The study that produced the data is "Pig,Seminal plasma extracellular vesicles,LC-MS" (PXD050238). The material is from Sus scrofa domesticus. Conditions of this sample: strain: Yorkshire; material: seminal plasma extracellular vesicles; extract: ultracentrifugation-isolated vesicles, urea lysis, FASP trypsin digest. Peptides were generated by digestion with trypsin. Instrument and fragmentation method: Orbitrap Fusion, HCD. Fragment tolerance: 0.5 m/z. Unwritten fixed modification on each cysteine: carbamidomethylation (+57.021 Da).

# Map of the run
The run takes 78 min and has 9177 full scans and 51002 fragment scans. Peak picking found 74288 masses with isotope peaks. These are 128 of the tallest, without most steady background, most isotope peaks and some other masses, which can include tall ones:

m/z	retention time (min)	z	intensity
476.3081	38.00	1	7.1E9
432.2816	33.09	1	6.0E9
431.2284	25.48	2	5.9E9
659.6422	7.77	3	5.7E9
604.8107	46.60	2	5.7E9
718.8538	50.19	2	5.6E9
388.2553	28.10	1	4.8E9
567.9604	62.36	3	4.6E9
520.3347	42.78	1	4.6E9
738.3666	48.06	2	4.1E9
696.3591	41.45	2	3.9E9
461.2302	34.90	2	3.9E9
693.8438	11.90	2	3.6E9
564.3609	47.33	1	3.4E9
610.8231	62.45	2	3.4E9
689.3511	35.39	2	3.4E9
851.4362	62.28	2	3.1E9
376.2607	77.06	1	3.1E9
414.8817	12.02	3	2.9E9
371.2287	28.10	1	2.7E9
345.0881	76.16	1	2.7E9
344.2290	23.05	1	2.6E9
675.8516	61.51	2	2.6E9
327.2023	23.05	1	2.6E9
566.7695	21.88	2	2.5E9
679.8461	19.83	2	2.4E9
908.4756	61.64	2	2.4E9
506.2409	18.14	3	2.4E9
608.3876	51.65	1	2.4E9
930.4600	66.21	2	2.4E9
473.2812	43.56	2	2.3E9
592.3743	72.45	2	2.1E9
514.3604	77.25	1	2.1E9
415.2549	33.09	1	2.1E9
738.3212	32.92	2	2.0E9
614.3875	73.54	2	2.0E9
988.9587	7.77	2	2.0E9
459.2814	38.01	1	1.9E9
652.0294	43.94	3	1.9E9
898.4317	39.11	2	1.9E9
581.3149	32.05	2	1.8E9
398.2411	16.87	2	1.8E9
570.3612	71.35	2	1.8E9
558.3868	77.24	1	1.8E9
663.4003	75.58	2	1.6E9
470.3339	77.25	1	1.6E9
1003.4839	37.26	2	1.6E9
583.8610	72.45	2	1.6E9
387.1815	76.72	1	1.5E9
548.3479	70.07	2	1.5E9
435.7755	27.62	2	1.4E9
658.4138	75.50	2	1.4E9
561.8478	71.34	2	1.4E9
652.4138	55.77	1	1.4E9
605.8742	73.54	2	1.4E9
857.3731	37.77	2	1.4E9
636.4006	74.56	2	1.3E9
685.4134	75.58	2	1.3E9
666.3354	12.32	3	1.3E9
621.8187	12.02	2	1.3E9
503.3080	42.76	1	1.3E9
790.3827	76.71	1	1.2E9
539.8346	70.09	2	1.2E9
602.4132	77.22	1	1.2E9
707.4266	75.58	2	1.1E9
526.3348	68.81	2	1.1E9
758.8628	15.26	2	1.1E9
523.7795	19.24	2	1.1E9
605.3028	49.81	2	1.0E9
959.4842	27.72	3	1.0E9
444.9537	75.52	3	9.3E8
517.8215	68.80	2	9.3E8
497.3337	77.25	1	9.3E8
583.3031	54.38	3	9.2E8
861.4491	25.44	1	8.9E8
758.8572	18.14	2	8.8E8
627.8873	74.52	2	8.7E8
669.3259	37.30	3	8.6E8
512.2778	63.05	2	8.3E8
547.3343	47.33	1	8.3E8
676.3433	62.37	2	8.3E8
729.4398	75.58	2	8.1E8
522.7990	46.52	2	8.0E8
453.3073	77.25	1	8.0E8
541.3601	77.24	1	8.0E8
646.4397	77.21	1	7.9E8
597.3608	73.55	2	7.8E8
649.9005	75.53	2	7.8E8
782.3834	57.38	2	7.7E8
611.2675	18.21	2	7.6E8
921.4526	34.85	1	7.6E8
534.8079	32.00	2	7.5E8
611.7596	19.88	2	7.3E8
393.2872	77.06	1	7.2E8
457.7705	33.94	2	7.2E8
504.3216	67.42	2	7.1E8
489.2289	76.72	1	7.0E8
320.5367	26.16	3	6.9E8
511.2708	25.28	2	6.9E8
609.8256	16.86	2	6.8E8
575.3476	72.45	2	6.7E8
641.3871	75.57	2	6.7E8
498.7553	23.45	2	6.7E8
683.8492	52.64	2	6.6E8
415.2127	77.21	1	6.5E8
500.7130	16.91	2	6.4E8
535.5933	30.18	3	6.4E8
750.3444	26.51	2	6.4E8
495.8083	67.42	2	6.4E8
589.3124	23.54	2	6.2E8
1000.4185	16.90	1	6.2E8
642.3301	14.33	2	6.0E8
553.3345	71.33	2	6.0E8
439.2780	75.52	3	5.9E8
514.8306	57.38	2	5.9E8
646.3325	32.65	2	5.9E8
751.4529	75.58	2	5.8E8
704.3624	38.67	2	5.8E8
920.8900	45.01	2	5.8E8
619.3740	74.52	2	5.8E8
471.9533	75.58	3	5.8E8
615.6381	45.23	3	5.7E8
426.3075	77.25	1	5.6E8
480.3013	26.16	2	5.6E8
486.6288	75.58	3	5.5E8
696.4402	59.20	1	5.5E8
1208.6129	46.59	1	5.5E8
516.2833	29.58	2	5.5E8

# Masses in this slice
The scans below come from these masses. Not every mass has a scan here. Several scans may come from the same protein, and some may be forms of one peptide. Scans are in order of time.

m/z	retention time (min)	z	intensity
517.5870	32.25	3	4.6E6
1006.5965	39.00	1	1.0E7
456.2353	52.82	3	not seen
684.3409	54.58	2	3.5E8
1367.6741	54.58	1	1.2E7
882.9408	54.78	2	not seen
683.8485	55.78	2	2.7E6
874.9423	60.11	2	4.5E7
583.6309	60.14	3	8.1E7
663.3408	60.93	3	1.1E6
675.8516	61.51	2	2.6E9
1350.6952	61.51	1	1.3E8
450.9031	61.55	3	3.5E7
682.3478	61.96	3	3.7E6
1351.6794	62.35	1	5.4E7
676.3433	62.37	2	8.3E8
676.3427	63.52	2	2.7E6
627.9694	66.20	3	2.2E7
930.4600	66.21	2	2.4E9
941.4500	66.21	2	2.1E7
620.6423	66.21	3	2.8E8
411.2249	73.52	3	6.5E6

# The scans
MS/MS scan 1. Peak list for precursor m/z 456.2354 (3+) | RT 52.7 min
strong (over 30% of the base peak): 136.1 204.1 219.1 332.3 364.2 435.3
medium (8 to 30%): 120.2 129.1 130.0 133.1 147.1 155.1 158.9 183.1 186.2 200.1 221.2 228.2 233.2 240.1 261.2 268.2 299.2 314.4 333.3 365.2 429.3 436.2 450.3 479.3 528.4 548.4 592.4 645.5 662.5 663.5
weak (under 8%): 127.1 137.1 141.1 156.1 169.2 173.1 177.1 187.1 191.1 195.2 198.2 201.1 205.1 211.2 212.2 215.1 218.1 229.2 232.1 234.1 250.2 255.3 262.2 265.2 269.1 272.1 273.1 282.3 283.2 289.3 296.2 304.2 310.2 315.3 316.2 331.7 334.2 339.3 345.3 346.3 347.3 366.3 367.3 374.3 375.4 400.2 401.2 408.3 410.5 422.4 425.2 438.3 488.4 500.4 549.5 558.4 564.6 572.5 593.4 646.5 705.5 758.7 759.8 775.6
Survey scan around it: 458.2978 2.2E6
Proposed peptide: M(+15.99)AIPYLNLACGK - 0.99
From: Major seminal plasma glycoprotein PSP-II (P35496)
Explained peaks: {"b3": 332.3, "y3": 364.2, "y4": 435.3, "Imm-Y": 136.1, "y2": 204.1, "b2": 219.1, "y6": 662.5, "y1": 147.1, "y3 isotope": 365.2, "b5": 592.4, "y5": 548.4, "y4 isotope": 436.2, "y6 isotope": 663.5, "y2-H2O": 186.2, "b4": 429.3, "a1": 120.2, "b5 isotope": 593.4, "y5 isotope": 549.5, "b6": 705.5, "y7": 775.6}

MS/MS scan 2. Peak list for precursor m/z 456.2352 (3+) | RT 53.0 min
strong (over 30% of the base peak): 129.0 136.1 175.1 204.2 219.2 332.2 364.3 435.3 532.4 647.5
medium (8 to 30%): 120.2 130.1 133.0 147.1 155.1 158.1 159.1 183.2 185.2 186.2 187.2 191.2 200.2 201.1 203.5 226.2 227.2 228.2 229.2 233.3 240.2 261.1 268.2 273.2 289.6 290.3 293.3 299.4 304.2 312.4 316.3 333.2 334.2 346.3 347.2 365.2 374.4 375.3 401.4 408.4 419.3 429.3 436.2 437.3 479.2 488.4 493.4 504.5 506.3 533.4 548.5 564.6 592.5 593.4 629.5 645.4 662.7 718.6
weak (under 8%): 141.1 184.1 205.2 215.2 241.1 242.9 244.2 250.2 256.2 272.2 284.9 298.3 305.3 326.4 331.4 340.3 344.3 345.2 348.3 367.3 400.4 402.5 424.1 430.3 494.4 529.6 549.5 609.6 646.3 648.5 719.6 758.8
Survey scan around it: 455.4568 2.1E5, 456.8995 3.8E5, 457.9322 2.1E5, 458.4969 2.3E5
The same precursor as scan 1 and at about the same time. Shared peaks include scan 1's b2, b3, b4, b5, y2, y3, y4 and y5.
Proposed peptide: M(+15.99)AIPYLNLACGK - 0.99
From: Major seminal plasma glycoprotein PSP-II (P35496)
Explained peaks: {"b3": 332.2, "Imm-Y": 136.1, "y3": 364.3, "y4": 435.3, "b2": 219.2, "y2": 204.2, "b2-H2O": 201.1, "y5": 548.5, "a3": 304.2, "y2-NH3": 187.2, "y4 isotope": 436.2, "b4": 429.3, "b5": 592.5, "y3-NH3": 347.2, "y2-H2O": 186.2, "y5 isotope": 549.5}

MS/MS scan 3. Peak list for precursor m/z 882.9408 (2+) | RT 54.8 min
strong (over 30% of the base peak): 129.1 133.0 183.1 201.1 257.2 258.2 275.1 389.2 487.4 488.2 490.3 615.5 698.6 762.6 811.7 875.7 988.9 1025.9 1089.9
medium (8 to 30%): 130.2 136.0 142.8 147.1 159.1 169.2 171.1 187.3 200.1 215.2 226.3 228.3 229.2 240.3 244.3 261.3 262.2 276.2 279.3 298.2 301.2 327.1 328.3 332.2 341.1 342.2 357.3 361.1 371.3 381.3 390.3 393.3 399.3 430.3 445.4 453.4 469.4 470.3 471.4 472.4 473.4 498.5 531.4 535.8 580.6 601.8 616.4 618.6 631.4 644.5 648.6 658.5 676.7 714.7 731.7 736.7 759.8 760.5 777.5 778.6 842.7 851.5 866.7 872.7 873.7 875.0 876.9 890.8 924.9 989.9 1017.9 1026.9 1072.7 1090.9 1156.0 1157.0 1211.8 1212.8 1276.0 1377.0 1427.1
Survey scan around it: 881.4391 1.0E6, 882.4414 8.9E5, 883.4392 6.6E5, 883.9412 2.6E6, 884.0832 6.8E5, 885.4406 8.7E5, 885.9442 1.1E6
Proposed peptide: N(+0.98)LCTWTILM(+15.99)KPDQK - 0.98
From: Major seminal plasma glycoprotein PSP-II (P35496)
Explained peaks: {"y4": 487.4, "y7": 875.7, "y9": 1089.9, "y6": 762.6, "a2": 201.1, "y8": 988.9, "y2": 275.1, "y5": 615.5, "b3": 389.2, "b4": 490.3, "y2-H2O": 257.2, "b2": 229.2, "y8 isotope": 989.9, "y1": 147.1, "b5-H2O": 658.5, "y5 isotope": 616.4, "y9 isotope": 1090.9, "b4-H2O": 472.4, "Imm-W": 159.1, "b3-H2O": 371.3, "y11": 1377.0, "y7 isotope": 876.9, "y9-NH3": 1072.7, "b6": 777.5}

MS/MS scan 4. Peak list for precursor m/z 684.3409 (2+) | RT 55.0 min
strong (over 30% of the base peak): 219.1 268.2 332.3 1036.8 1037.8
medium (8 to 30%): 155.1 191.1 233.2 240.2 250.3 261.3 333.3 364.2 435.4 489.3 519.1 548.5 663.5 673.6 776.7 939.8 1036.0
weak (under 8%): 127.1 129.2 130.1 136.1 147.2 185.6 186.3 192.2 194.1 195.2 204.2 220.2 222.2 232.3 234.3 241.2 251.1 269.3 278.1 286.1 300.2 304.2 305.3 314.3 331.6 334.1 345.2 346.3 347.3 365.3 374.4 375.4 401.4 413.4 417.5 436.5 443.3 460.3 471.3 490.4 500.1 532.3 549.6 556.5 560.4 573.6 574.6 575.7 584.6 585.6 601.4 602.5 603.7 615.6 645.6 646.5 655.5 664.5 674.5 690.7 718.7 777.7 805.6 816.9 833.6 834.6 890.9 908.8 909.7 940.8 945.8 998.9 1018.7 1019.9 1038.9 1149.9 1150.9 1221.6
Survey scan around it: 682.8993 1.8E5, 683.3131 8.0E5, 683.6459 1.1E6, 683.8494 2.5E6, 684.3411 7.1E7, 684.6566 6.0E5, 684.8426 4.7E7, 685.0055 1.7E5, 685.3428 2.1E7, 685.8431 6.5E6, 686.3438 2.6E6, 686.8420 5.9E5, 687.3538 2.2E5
Relative to scan 1, the neutral mass is about 0.98 Da heavier. Recurring here: that scan's b2, b3, y2, y3, y4 and y5.
Proposed peptide: M(+15.99)AIPYLN(+0.98)LACGK - 0.98
From: Major seminal plasma glycoprotein PSP-II (P35496)
Explained peaks: {"y9": 1036.8, "b3": 332.3, "b2": 219.1, "y9 isotope": 1037.8, "a2": 191.1, "y5": 548.5, "y3": 364.2, "y4": 435.4, "y7": 776.7, "y6": 663.5, "y8": 939.8, "y9²⁺": 519.1, "a3": 304.2, "b3-H2O": 314.3, "y6 isotope": 664.5, "y8 isotope": 940.8, "y7 isotope": 777.7, "b5-H2O": 574.6, "y5 isotope": 549.6, "y2": 204.2, "y4 isotope": 436.5, "y3 isotope": 365.3, "y3-H2O": 346.3, "b11": 1221.6}

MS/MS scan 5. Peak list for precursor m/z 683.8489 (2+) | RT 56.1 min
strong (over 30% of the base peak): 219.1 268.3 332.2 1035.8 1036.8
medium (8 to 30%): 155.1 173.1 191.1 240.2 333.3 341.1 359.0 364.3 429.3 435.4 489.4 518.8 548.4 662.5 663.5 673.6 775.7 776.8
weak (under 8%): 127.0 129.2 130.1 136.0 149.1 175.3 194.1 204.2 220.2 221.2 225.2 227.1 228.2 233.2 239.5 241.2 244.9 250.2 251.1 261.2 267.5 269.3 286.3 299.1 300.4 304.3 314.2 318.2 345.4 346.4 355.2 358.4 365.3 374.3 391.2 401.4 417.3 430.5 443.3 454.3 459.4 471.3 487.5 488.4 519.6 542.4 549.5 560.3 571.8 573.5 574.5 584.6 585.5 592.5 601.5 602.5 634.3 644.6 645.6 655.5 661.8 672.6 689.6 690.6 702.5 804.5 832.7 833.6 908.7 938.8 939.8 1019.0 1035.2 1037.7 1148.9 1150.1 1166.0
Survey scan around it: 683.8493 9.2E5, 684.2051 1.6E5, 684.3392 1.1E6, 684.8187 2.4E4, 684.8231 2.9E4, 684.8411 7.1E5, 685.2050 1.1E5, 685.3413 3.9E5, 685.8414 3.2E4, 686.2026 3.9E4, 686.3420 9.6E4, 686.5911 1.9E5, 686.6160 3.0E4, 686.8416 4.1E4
The same neutral mass as scan 2, in a different charge state, but 3 min later. Shared peaks include scan 2's b2, b3, b4, b5, y2, y3, y4 and y5.
Proposed peptide: M(+15.99)AIPYLNLACGK - 0.99
From: Major seminal plasma glycoprotein PSP-II (P35496)
Explained peaks: {"b3": 332.2, "b2": 219.1, "y9": 1035.8, "a2": 191.1, "y4": 435.4, "y3": 364.3, "y5": 548.4, "b4": 429.3, "y6": 662.5, "y7": 775.7, "a3": 304.3, "b3-H2O": 314.2, "y3 isotope": 365.3, "y2": 204.2, "y5 isotope": 549.5, "b4 isotope": 430.5, "b5": 592.5, "y1-H2O": 129.2, "a4": 401.4, "y4-H2O": 417.3}

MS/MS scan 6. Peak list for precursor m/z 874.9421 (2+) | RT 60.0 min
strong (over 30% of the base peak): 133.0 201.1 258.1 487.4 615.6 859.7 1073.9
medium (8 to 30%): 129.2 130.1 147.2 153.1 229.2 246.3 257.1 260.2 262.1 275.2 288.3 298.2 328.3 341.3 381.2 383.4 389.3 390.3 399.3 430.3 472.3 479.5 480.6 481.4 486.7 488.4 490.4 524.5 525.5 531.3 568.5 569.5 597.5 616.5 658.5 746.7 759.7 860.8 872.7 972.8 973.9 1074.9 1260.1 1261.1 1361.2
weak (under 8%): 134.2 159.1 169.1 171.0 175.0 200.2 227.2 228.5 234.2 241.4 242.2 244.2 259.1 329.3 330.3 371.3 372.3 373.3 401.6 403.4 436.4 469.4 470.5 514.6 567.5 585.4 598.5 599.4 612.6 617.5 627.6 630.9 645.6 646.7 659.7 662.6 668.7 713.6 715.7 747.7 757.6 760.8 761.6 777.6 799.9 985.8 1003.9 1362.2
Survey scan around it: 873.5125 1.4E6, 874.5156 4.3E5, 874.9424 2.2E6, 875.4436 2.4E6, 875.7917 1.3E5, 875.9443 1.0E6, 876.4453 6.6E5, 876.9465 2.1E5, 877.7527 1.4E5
Relative to scan 3, this peptide measures about 16.00 Da lighter. The peaks in common include that scan's b2, b3, b4, b6, y1, y2, y4 and y5. Shifted by that mass: scan 3's y6 to 746.7, y7 to 859.7, y8 to 972.8, y9 to 1073.9, y11 to 1361.2.
Proposed peptide: N(+0.98)LCTWTILMKPDQK - 0.99
From: Major seminal plasma glycoprotein PSP-II (P35496)
Explained peaks: {"y4": 487.4, "y7": 859.7, "y9": 1073.9, "a2": 201.1, "y5": 615.6, "y8": 972.8, "b3": 389.3, "y6": 746.7, "y10": 1260.1, "b2": 229.2, "y9 isotope": 1074.9, "y2": 275.2, "y4 isotope": 488.4, "b6-H2O": 759.7, "b4-H2O": 472.3, "b4": 490.4, "b5-H2O": 658.5, "y5 isotope": 616.5, "y5-H2O": 597.5, "y8 isotope": 973.9, "y7 isotope": 860.8, "y1": 147.2, "y11": 1361.2, "b7-H2O": 872.7, "y10 isotope": 1261.1, "y4-NH3": 470.5, "b8": 1003.9, "b3-H2O": 371.3, "b6-H2O isotope": 760.8, "y4-H2O": 469.4, "y6 isotope": 747.7, "b6": 777.6, "b5-H2O isotope": 659.7, "y11 isotope": 1362.2, "b8-H2O": 985.8}

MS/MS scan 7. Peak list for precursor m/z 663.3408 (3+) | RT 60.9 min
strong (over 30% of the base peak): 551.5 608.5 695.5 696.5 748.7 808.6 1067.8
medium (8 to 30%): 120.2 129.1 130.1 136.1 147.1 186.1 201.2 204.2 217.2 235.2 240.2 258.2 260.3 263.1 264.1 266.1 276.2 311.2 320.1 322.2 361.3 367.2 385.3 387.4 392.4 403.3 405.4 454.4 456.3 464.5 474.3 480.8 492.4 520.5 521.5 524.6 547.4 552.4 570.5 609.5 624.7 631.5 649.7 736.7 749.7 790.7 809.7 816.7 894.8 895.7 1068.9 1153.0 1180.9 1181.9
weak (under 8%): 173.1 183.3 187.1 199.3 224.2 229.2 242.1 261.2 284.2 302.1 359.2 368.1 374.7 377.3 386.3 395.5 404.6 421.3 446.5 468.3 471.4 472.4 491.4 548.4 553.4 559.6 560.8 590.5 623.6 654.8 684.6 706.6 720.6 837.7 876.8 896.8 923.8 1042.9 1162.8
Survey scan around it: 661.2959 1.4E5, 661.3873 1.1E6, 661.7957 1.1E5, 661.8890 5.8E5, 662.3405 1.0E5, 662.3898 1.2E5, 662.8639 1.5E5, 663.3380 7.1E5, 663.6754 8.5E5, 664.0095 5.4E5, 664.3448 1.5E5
Proposed peptide: KEYVEVFDGLLSGPSYGK - 0.99
From: Major seminal plasma glycoprotein PSP-II (P35496)
Explained peaks: {"y7": 695.5, "y6": 608.5, "b9": 1067.8, "y8": 808.6, "y7 isotope": 696.5, "b6": 748.7, "y5": 551.5, "y3": 367.2, "b7": 895.7, "b10": 1180.9, "b5": 649.7, "y6 isotope": 609.5, "Imm-F": 120.2, "y2": 204.2, "Imm-Y": 136.1, "y8 isotope": 809.7, "b9 isotope": 1068.9, "b6 isotope": 749.7, "y4": 454.4, "b10 isotope": 1181.9, "b4": 520.5, "y11²⁺": 547.4, "b5-H2O": 631.5, "b2": 258.2, "y5 isotope": 552.4, "b2-H2O": 240.2, "y8-H2O": 790.7, "b3-H2O": 403.3, "b3": 421.3, "y3 isotope": 368.1, "y6-H2O": 590.5, "b10-H2O": 1162.8, "b7 isotope": 896.8}

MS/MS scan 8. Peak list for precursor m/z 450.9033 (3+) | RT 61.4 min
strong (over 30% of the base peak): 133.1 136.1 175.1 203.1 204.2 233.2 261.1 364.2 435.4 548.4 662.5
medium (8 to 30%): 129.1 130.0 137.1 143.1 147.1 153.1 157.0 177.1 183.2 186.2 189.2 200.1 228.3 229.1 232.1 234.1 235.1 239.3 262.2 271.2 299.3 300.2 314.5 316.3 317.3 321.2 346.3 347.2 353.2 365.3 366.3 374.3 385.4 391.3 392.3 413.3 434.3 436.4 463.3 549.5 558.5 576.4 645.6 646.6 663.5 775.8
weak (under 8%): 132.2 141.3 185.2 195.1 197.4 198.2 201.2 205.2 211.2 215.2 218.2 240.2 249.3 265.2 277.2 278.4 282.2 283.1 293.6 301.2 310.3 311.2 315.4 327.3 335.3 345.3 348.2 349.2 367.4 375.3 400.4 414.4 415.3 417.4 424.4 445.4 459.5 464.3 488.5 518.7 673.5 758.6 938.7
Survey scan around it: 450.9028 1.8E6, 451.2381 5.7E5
Compared with scan 5, the neutral mass is about 16.00 Da lighter. The peaks in common include scan 5's y2, y3, y4, y5 and y6. Moved by the same mass: that scan's b2 to 203.1, b3 to 316.3, b4 to 413.3, b5 to 576.4.
Proposed peptide: MAIPYLNLACGK - 0.99
From: Major seminal plasma glycoprotein PSP-II (P35496)
Explained peaks: {"y4": 435.4, "y3": 364.2, "Imm-Y": 136.1, "y2": 204.2, "b2": 203.1, "y5": 548.4, "y6": 662.5, "a2": 175.1, "b3": 316.3, "b5": 576.4, "y3 isotope": 365.3, "y4 isotope": 436.4, "y2-H2O": 186.2, "b4": 413.3, "y5 isotope": 549.5, "y3-NH3": 347.2, "y1": 147.1, "y6 isotope": 663.5, "y3-H2O": 346.3, "y4²⁺": 218.2, "b2-H2O": 185.2, "b6²⁺": 345.3}

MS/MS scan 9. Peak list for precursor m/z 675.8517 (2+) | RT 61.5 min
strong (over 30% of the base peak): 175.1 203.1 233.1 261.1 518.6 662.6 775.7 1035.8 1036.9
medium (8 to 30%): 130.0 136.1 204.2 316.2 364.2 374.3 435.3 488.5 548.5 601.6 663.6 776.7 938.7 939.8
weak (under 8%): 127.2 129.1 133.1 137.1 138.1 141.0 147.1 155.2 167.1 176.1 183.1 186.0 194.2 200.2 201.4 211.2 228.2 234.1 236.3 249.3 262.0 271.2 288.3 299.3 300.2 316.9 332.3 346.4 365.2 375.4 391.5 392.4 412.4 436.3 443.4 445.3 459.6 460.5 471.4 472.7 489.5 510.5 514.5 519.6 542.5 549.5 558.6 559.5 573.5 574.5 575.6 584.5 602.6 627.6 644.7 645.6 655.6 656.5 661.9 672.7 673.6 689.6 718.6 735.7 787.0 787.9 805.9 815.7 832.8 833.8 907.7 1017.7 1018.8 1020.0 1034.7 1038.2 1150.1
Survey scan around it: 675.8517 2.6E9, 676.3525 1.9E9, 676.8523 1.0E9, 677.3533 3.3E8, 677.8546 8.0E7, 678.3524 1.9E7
Same neutral mass as scan 8, at another charge and at about the same time. Shared peaks include scan 8's b2, b3, y1, y3, y4, y5 and y6.
Proposed peptide: MAIPYLNLACGK - 0.99
From: Major seminal plasma glycoprotein PSP-II (P35496)
Explained peaks: {"b2": 203.1, "y9": 1035.8, "y9 isotope": 1036.9, "a2": 175.1, "y7": 775.7, "y9²⁺": 518.6, "y6": 662.6, "Imm-Y": 136.1, "y8": 938.7, "y4": 435.3, "y3": 364.2, "y5": 548.5, "y8 isotope": 939.8, "y7 isotope": 776.7, "b3": 316.2, "y6 isotope": 663.6, "y1": 147.1, "y3 isotope": 365.2, "y5 isotope": 549.5, "y4 isotope": 436.3, "b6": 689.6}

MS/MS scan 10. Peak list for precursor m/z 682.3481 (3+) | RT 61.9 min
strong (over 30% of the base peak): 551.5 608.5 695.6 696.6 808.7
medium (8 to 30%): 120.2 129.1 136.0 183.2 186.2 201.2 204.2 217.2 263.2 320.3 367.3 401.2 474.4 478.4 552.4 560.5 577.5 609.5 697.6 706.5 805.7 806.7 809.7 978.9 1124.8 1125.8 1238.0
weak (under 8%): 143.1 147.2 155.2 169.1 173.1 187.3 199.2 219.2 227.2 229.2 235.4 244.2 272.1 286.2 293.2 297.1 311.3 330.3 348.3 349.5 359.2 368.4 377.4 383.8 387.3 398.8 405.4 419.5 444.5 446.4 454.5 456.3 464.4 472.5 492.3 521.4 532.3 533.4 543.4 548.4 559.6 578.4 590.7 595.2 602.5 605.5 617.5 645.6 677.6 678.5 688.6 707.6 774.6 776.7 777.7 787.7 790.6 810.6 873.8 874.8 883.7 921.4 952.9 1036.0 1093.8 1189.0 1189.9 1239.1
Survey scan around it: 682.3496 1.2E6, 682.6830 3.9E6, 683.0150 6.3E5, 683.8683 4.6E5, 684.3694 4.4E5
Relative to scan 7, the neutral mass is about 57.02 Da heavier. Shared peaks include scan 7's y2, y3, y4, y5, y6, y7 and y8. Shifted by that mass: scan 7's b3 to 478.4 (b4 here), b4 to 577.5 (b5 here), b5 to 706.5 (b6 here), b6 to 805.7 (b7 here), b9 to 1124.8 (b10 here).
Proposed peptide: GKEYVEVFDGLLSGPSYGK - 0.99
From: Major seminal plasma glycoprotein PSP-II (P35496)
Explained peaks: {"y7": 695.6, "y6": 608.5, "y8": 808.7, "y7 isotope": 696.6, "y5": 551.5, "y3": 367.3, "y8 isotope": 809.7, "y6 isotope": 609.5, "Imm-Y": 136.0, "y2": 204.2, "Imm-F": 120.2, "b10": 1124.8, "b6": 706.5, "b7": 805.7, "b5": 577.5, "b2 or y2-H2O": 186.2, "y10": 978.9, "b11": 1238.0, "b5-NH3": 560.5, "b10 isotope": 1125.8, "b7 isotope": 806.7, "y5 isotope": 552.4, "b4": 478.4, "y4": 454.5, "y11": 1093.8, "y5-H2O": 533.4, "y8-H2O": 790.6, "b11 isotope": 1239.1, "b5 isotope": 578.4, "y3 isotope": 368.4, "b6 isotope": 707.6, "y1": 147.2}

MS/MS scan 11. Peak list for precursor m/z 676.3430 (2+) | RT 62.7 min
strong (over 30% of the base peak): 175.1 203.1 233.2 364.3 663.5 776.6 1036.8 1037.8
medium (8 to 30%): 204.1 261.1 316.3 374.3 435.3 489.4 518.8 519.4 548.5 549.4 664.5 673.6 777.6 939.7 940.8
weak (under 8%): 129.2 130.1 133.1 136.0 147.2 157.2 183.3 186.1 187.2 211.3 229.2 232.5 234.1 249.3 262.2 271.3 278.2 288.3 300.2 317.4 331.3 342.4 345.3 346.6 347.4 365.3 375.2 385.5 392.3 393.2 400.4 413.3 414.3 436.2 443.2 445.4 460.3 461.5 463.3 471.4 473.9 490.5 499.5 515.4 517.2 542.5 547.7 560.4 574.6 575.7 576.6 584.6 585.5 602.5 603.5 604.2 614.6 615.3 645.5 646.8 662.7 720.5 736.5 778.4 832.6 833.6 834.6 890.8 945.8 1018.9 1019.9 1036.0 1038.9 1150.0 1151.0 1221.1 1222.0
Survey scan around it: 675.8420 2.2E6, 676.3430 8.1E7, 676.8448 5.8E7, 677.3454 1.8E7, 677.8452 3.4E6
Against scan 9, the neutral mass is about 0.98 Da heavier. Recurring here: scan 9's b2, b3, y3, y4, y5 and y9²⁺.
Proposed peptide: MAIPYLN(+0.98)LACGK - 0.98
From: Major seminal plasma glycoprotein PSP-II (P35496)
Explained peaks: {"y9": 1036.8, "b2": 203.1, "y9 isotope": 1037.8, "a2": 175.1, "y7": 776.6, "y6": 663.5, "y3": 364.3, "y4": 435.3, "y8": 939.7, "y5": 548.5, "y7 isotope": 777.6, "y8 isotope": 940.8, "y9²⁺": 518.8, "b3": 316.3, "y6 isotope": 664.5, "y5 isotope": 549.4, "y1-NH3": 130.1, "y1-H2O": 129.2, "y3 isotope": 365.3, "y4 isotope": 436.2, "b4": 413.3, "a3": 288.3}

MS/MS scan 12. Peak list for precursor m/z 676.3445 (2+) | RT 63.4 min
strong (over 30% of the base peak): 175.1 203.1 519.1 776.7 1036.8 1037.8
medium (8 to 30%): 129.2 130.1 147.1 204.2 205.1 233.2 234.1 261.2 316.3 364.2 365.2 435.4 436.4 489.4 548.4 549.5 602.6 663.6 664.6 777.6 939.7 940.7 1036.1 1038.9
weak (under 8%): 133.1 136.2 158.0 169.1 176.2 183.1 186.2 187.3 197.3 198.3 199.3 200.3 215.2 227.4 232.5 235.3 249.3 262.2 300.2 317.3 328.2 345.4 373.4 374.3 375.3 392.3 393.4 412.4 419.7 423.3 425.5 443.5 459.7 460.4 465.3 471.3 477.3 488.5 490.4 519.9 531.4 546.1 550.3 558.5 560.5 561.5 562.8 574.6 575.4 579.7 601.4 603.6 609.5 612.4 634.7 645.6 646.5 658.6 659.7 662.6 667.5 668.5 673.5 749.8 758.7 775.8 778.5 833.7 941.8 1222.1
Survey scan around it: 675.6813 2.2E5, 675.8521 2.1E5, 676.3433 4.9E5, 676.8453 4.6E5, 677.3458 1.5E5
Same precursor as scan 11. Recurring here: scan 11's y3, y4, y5, y6, y7, y8, y9 and y9²⁺.
Proposed peptide: MAIPYLN(+0.98)LACGK - 0.98
From: Major seminal plasma glycoprotein PSP-II (P35496)
Explained peaks: {"b2": 203.1, "y9": 1036.8, "a2": 175.1, "y7": 776.7, "y9²⁺": 519.1, "y6": 663.6, "y8": 939.7, "y3": 364.2, "y4": 435.4, "y5": 548.4, "y7 isotope": 777.6, "b3": 316.3, "y6 isotope": 664.6, "y1-H2O": 129.2, "y1": 147.1, "Imm-Y": 136.2, "y6-NH3": 646.5, "y2-NH3": 187.3, "b5-H2O": 558.5, "y5-NH3": 531.4}

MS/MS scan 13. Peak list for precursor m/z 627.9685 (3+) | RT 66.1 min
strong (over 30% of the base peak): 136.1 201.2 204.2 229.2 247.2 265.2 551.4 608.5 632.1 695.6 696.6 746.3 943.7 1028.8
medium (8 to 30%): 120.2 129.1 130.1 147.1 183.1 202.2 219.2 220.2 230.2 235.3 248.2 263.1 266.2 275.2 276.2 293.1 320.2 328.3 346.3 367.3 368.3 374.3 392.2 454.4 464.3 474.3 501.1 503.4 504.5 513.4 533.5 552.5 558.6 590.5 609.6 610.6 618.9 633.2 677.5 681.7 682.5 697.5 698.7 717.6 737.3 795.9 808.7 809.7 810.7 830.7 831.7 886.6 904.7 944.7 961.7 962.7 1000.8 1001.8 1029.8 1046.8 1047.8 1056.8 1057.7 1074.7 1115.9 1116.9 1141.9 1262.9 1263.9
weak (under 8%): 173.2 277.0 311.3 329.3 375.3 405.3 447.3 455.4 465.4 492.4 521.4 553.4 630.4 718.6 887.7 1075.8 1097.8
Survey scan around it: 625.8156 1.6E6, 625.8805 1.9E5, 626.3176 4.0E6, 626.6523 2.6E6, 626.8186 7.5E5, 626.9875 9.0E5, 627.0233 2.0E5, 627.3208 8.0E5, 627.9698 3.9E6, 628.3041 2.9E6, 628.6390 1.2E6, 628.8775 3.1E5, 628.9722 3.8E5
Proposed peptide: no reliable match

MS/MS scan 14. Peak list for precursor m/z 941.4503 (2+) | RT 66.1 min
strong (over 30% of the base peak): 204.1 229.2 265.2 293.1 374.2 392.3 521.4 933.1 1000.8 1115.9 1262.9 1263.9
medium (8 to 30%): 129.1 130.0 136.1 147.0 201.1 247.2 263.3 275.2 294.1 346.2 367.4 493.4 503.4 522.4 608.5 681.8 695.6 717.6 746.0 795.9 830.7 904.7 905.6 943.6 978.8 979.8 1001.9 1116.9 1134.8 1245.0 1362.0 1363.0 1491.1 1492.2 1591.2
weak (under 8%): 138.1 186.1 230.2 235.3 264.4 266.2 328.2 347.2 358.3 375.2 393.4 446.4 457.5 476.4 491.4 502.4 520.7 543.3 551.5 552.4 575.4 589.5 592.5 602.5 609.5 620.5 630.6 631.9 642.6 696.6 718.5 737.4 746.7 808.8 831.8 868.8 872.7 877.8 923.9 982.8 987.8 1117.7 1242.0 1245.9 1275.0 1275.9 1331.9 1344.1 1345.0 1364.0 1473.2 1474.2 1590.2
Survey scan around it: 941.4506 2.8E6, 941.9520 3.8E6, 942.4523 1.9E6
Compared with scan 7, this peptide measures about 106.11 Da lighter. Shared peaks include scan 7's y2, y3, y5, y6, y7 and y8.
Proposed peptide: EYVEVFDGLLSGPSYGK and a sodium ion in place of a proton (+21.982 Da), position not fixed by the fragments - 0.90
From: Major seminal plasma glycoprotein PSP-II (P35496)
Explained peaks: {"b2": 293.1, "a2": 265.2, "y12": 1262.9, "y12 isotope": 1263.9, "y11": 1115.9, "b3": 392.3, "b4": 521.4, "y2": 204.1, "y13": 1362.0, "y15²⁺": 795.9, "y14": 1491.1, "y13 isotope": 1363.0, "y11 isotope": 1116.9, "y14 isotope": 1492.2, "b4-H2O": 503.4, "Imm-Y": 136.1, "b7": 904.7, "y10": 978.8, "y3": 367.4, "y6": 608.5, "y13²⁺": 681.8, "a4": 493.4, "y7": 695.6, "y10 isotope": 979.8, "y12-H2O": 1245.0, "b4 isotope": 522.4, "y14²⁺": 746.0, "b8-H2O": 943.6, "b7 isotope": 905.6, "y5": 551.5, "b5": 620.5, "b3 isotope": 393.4, "y15": 1590.2, "y13-NH3": 1345.0, "b5-H2O": 602.5, "y6 isotope": 609.5, "y8": 808.8, "b12": 1331.9, "a5": 592.5, "y7 isotope": 696.6, "y5 isotope": 552.4, "b11": 1275.0, "b11 isotope": 1275.9}

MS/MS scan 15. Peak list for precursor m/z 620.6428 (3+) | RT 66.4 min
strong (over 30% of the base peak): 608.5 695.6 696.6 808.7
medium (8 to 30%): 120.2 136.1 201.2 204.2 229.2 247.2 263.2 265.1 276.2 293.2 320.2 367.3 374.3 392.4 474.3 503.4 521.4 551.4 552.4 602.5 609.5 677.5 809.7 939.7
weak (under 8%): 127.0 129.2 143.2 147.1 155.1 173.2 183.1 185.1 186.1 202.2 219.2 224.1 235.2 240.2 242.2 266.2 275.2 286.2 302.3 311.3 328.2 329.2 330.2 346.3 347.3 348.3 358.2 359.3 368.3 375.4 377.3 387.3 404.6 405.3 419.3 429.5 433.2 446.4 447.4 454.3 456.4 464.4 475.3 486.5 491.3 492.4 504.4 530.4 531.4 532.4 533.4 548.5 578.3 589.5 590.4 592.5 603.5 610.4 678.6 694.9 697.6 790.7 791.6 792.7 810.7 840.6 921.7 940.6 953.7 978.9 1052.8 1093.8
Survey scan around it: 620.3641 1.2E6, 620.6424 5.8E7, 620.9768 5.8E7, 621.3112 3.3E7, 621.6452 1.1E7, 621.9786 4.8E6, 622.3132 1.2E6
Compared with scan 14, this peptide measures about 21.98 Da lighter. Shared peaks include that scan's b3, b4, y2, y3, y5, y6, y7 and y8. Shifted by that mass: that scan's y11 to 1093.8.
Proposed peptide: EYVEVFDGLLSGPSYGK - 0.99
From: Major seminal plasma glycoprotein PSP-II (P35496)
Explained peaks: {"y7": 695.6, "y6": 608.5, "y7 isotope": 696.6, "y8": 808.7, "y5": 551.4, "a2": 265.1, "y3": 367.3, "b4-H2O": 503.4, "b3-H2O": 374.3, "y2": 204.2, "y8 isotope": 809.7, "y6 isotope": 609.5, "b2": 293.2, "Imm-Y": 136.1, "b3": 392.4, "y5 isotope": 552.4, "y5²⁺ or b2-NH3": 276.2, "b4": 521.4, "b5-H2O": 602.5, "Imm-F": 120.2, "y7-H2O": 677.5, "b8": 939.7, "y4": 454.3, "b4-H2O isotope": 504.4, "y3 isotope": 368.3, "b8 isotope": 940.6, "b3-H2O isotope": 375.4, "y9": 921.7, "b5-H2O isotope": 603.5, "y11": 1093.8}

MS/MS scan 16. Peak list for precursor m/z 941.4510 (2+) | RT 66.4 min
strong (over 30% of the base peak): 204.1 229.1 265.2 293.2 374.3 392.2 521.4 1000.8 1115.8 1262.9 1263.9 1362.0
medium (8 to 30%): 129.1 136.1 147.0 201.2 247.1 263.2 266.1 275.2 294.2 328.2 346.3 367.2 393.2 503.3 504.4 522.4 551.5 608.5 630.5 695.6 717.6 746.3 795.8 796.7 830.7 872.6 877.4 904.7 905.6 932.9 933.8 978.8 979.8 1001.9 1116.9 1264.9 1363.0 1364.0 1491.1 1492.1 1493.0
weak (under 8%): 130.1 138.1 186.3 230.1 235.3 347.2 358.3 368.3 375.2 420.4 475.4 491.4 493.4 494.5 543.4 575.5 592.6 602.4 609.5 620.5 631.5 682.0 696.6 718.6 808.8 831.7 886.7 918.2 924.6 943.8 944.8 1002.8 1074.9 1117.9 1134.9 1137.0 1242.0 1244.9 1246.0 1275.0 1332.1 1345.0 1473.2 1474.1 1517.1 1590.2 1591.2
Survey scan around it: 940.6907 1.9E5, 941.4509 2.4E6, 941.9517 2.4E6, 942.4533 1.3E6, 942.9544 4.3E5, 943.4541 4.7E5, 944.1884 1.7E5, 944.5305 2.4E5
Same precursor as scan 14 and at about the same time. The peaks in common include scan 14's y7, y10, y11, y12, y13, y14, y14²⁺ and y15²⁺.
Proposed peptide: EYVEVFDGLLSGPSYGK + a sodium ion in place of a proton (+21.982 Da) (site open) - 0.90
From: Major seminal plasma glycoprotein PSP-II (P35496)
Explained peaks: {"b2": 293.2, "a2": 265.2, "y12": 1262.9, "y11": 1115.8, "b4": 521.4, "b3-H2O": 374.3, "y2": 204.1, "b3": 392.2, "y13": 1362.0, "y13 isotope": 1363.0, "y11 isotope": 1116.9, "b4-H2O": 503.3, "Imm-Y": 136.1, "y14": 1491.1, "y14 isotope": 1492.1, "precursor-H2O²⁺": 932.9, "y3": 367.2, "b7 or y9-NH3": 904.7, "b2-H2O": 275.2, "y15²⁺": 795.8, "y1-H2O": 129.1, "y1": 147.0, "y10": 978.8, "b3 isotope": 393.2, "y6": 608.5, "b4-H2O isotope": 504.4, "y5": 551.5, "b4 isotope": 522.4, "y14²⁺": 746.3, "y10 isotope": 979.8, "y7": 695.6, "y2-H2O": 186.3, "a4": 493.4, "y12-H2O": 1244.9, "b5-H2O": 602.4, "b5": 620.5, "b3-H2O isotope": 375.2, "b7-H2O": 886.7, "y12-H2O isotope": 1246.0, "a5": 592.6, "y3 isotope": 368.3}

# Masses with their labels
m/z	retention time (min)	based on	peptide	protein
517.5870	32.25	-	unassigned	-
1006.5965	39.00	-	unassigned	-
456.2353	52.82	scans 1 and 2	M(+15.99)AIPYLNLACGK	Major seminal plasma glycoprotein PSP-II (P35496)
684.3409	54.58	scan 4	M(+15.99)AIPYLN(+0.98)LACGK	Major seminal plasma glycoprotein PSP-II (P35496)
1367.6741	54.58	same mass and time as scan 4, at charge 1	M(+15.99)AIPYLN(+0.98)LACGK	Major seminal plasma glycoprotein PSP-II (P35496)
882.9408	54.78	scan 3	N(+0.98)LCTWTILM(+15.99)KPDQK	Major seminal plasma glycoprotein PSP-II (P35496)
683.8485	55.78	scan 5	M(+15.99)AIPYLNLACGK	Major seminal plasma glycoprotein PSP-II (P35496)
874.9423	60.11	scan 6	N(+0.98)LCTWTILMKPDQK	Major seminal plasma glycoprotein PSP-II (P35496)
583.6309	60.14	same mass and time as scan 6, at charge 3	N(+0.98)LCTWTILMKPDQK	Major seminal plasma glycoprotein PSP-II (P35496)
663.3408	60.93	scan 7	KEYVEVFDGLLSGPSYGK	Major seminal plasma glycoprotein PSP-II (P35496)
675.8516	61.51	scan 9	MAIPYLNLACGK	Major seminal plasma glycoprotein PSP-II (P35496)
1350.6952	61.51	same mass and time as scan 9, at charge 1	MAIPYLNLACGK	Major seminal plasma glycoprotein PSP-II (P35496)
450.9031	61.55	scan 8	MAIPYLNLACGK	Major seminal plasma glycoprotein PSP-II (P35496)
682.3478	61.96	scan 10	GKEYVEVFDGLLSGPSYGK	Major seminal plasma glycoprotein PSP-II (P35496)
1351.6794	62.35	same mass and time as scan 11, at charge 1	MAIPYLN(+0.98)LACGK	Major seminal plasma glycoprotein PSP-II (P35496)
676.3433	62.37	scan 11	MAIPYLN(+0.98)LACGK	Major seminal plasma glycoprotein PSP-II (P35496)
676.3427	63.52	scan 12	MAIPYLN(+0.98)LACGK	Major seminal plasma glycoprotein PSP-II (P35496)
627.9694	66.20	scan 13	unassigned	-
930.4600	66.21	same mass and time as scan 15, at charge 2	EYVEVFDGLLSGPSYGK	Major seminal plasma glycoprotein PSP-II (P35496)
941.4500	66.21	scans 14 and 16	EYVEVFDGLLSGPSYGK + a sodium ion in place of a proton (+21.982 Da) (site open)	Major seminal plasma glycoprotein PSP-II (P35496)
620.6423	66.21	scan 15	EYVEVFDGLLSGPSYGK	Major seminal plasma glycoprotein PSP-II (P35496)
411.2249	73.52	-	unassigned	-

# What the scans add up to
- Scans 1, 2, 3, 4, 5, 6, 7, 8, 9, 10, 11, 12, 14, 15 and 16: 5 peptides of Major seminal plasma glycoprotein PSP-II (P35496). These scans cover residues 49-62 and 65-93 of its 137 residues.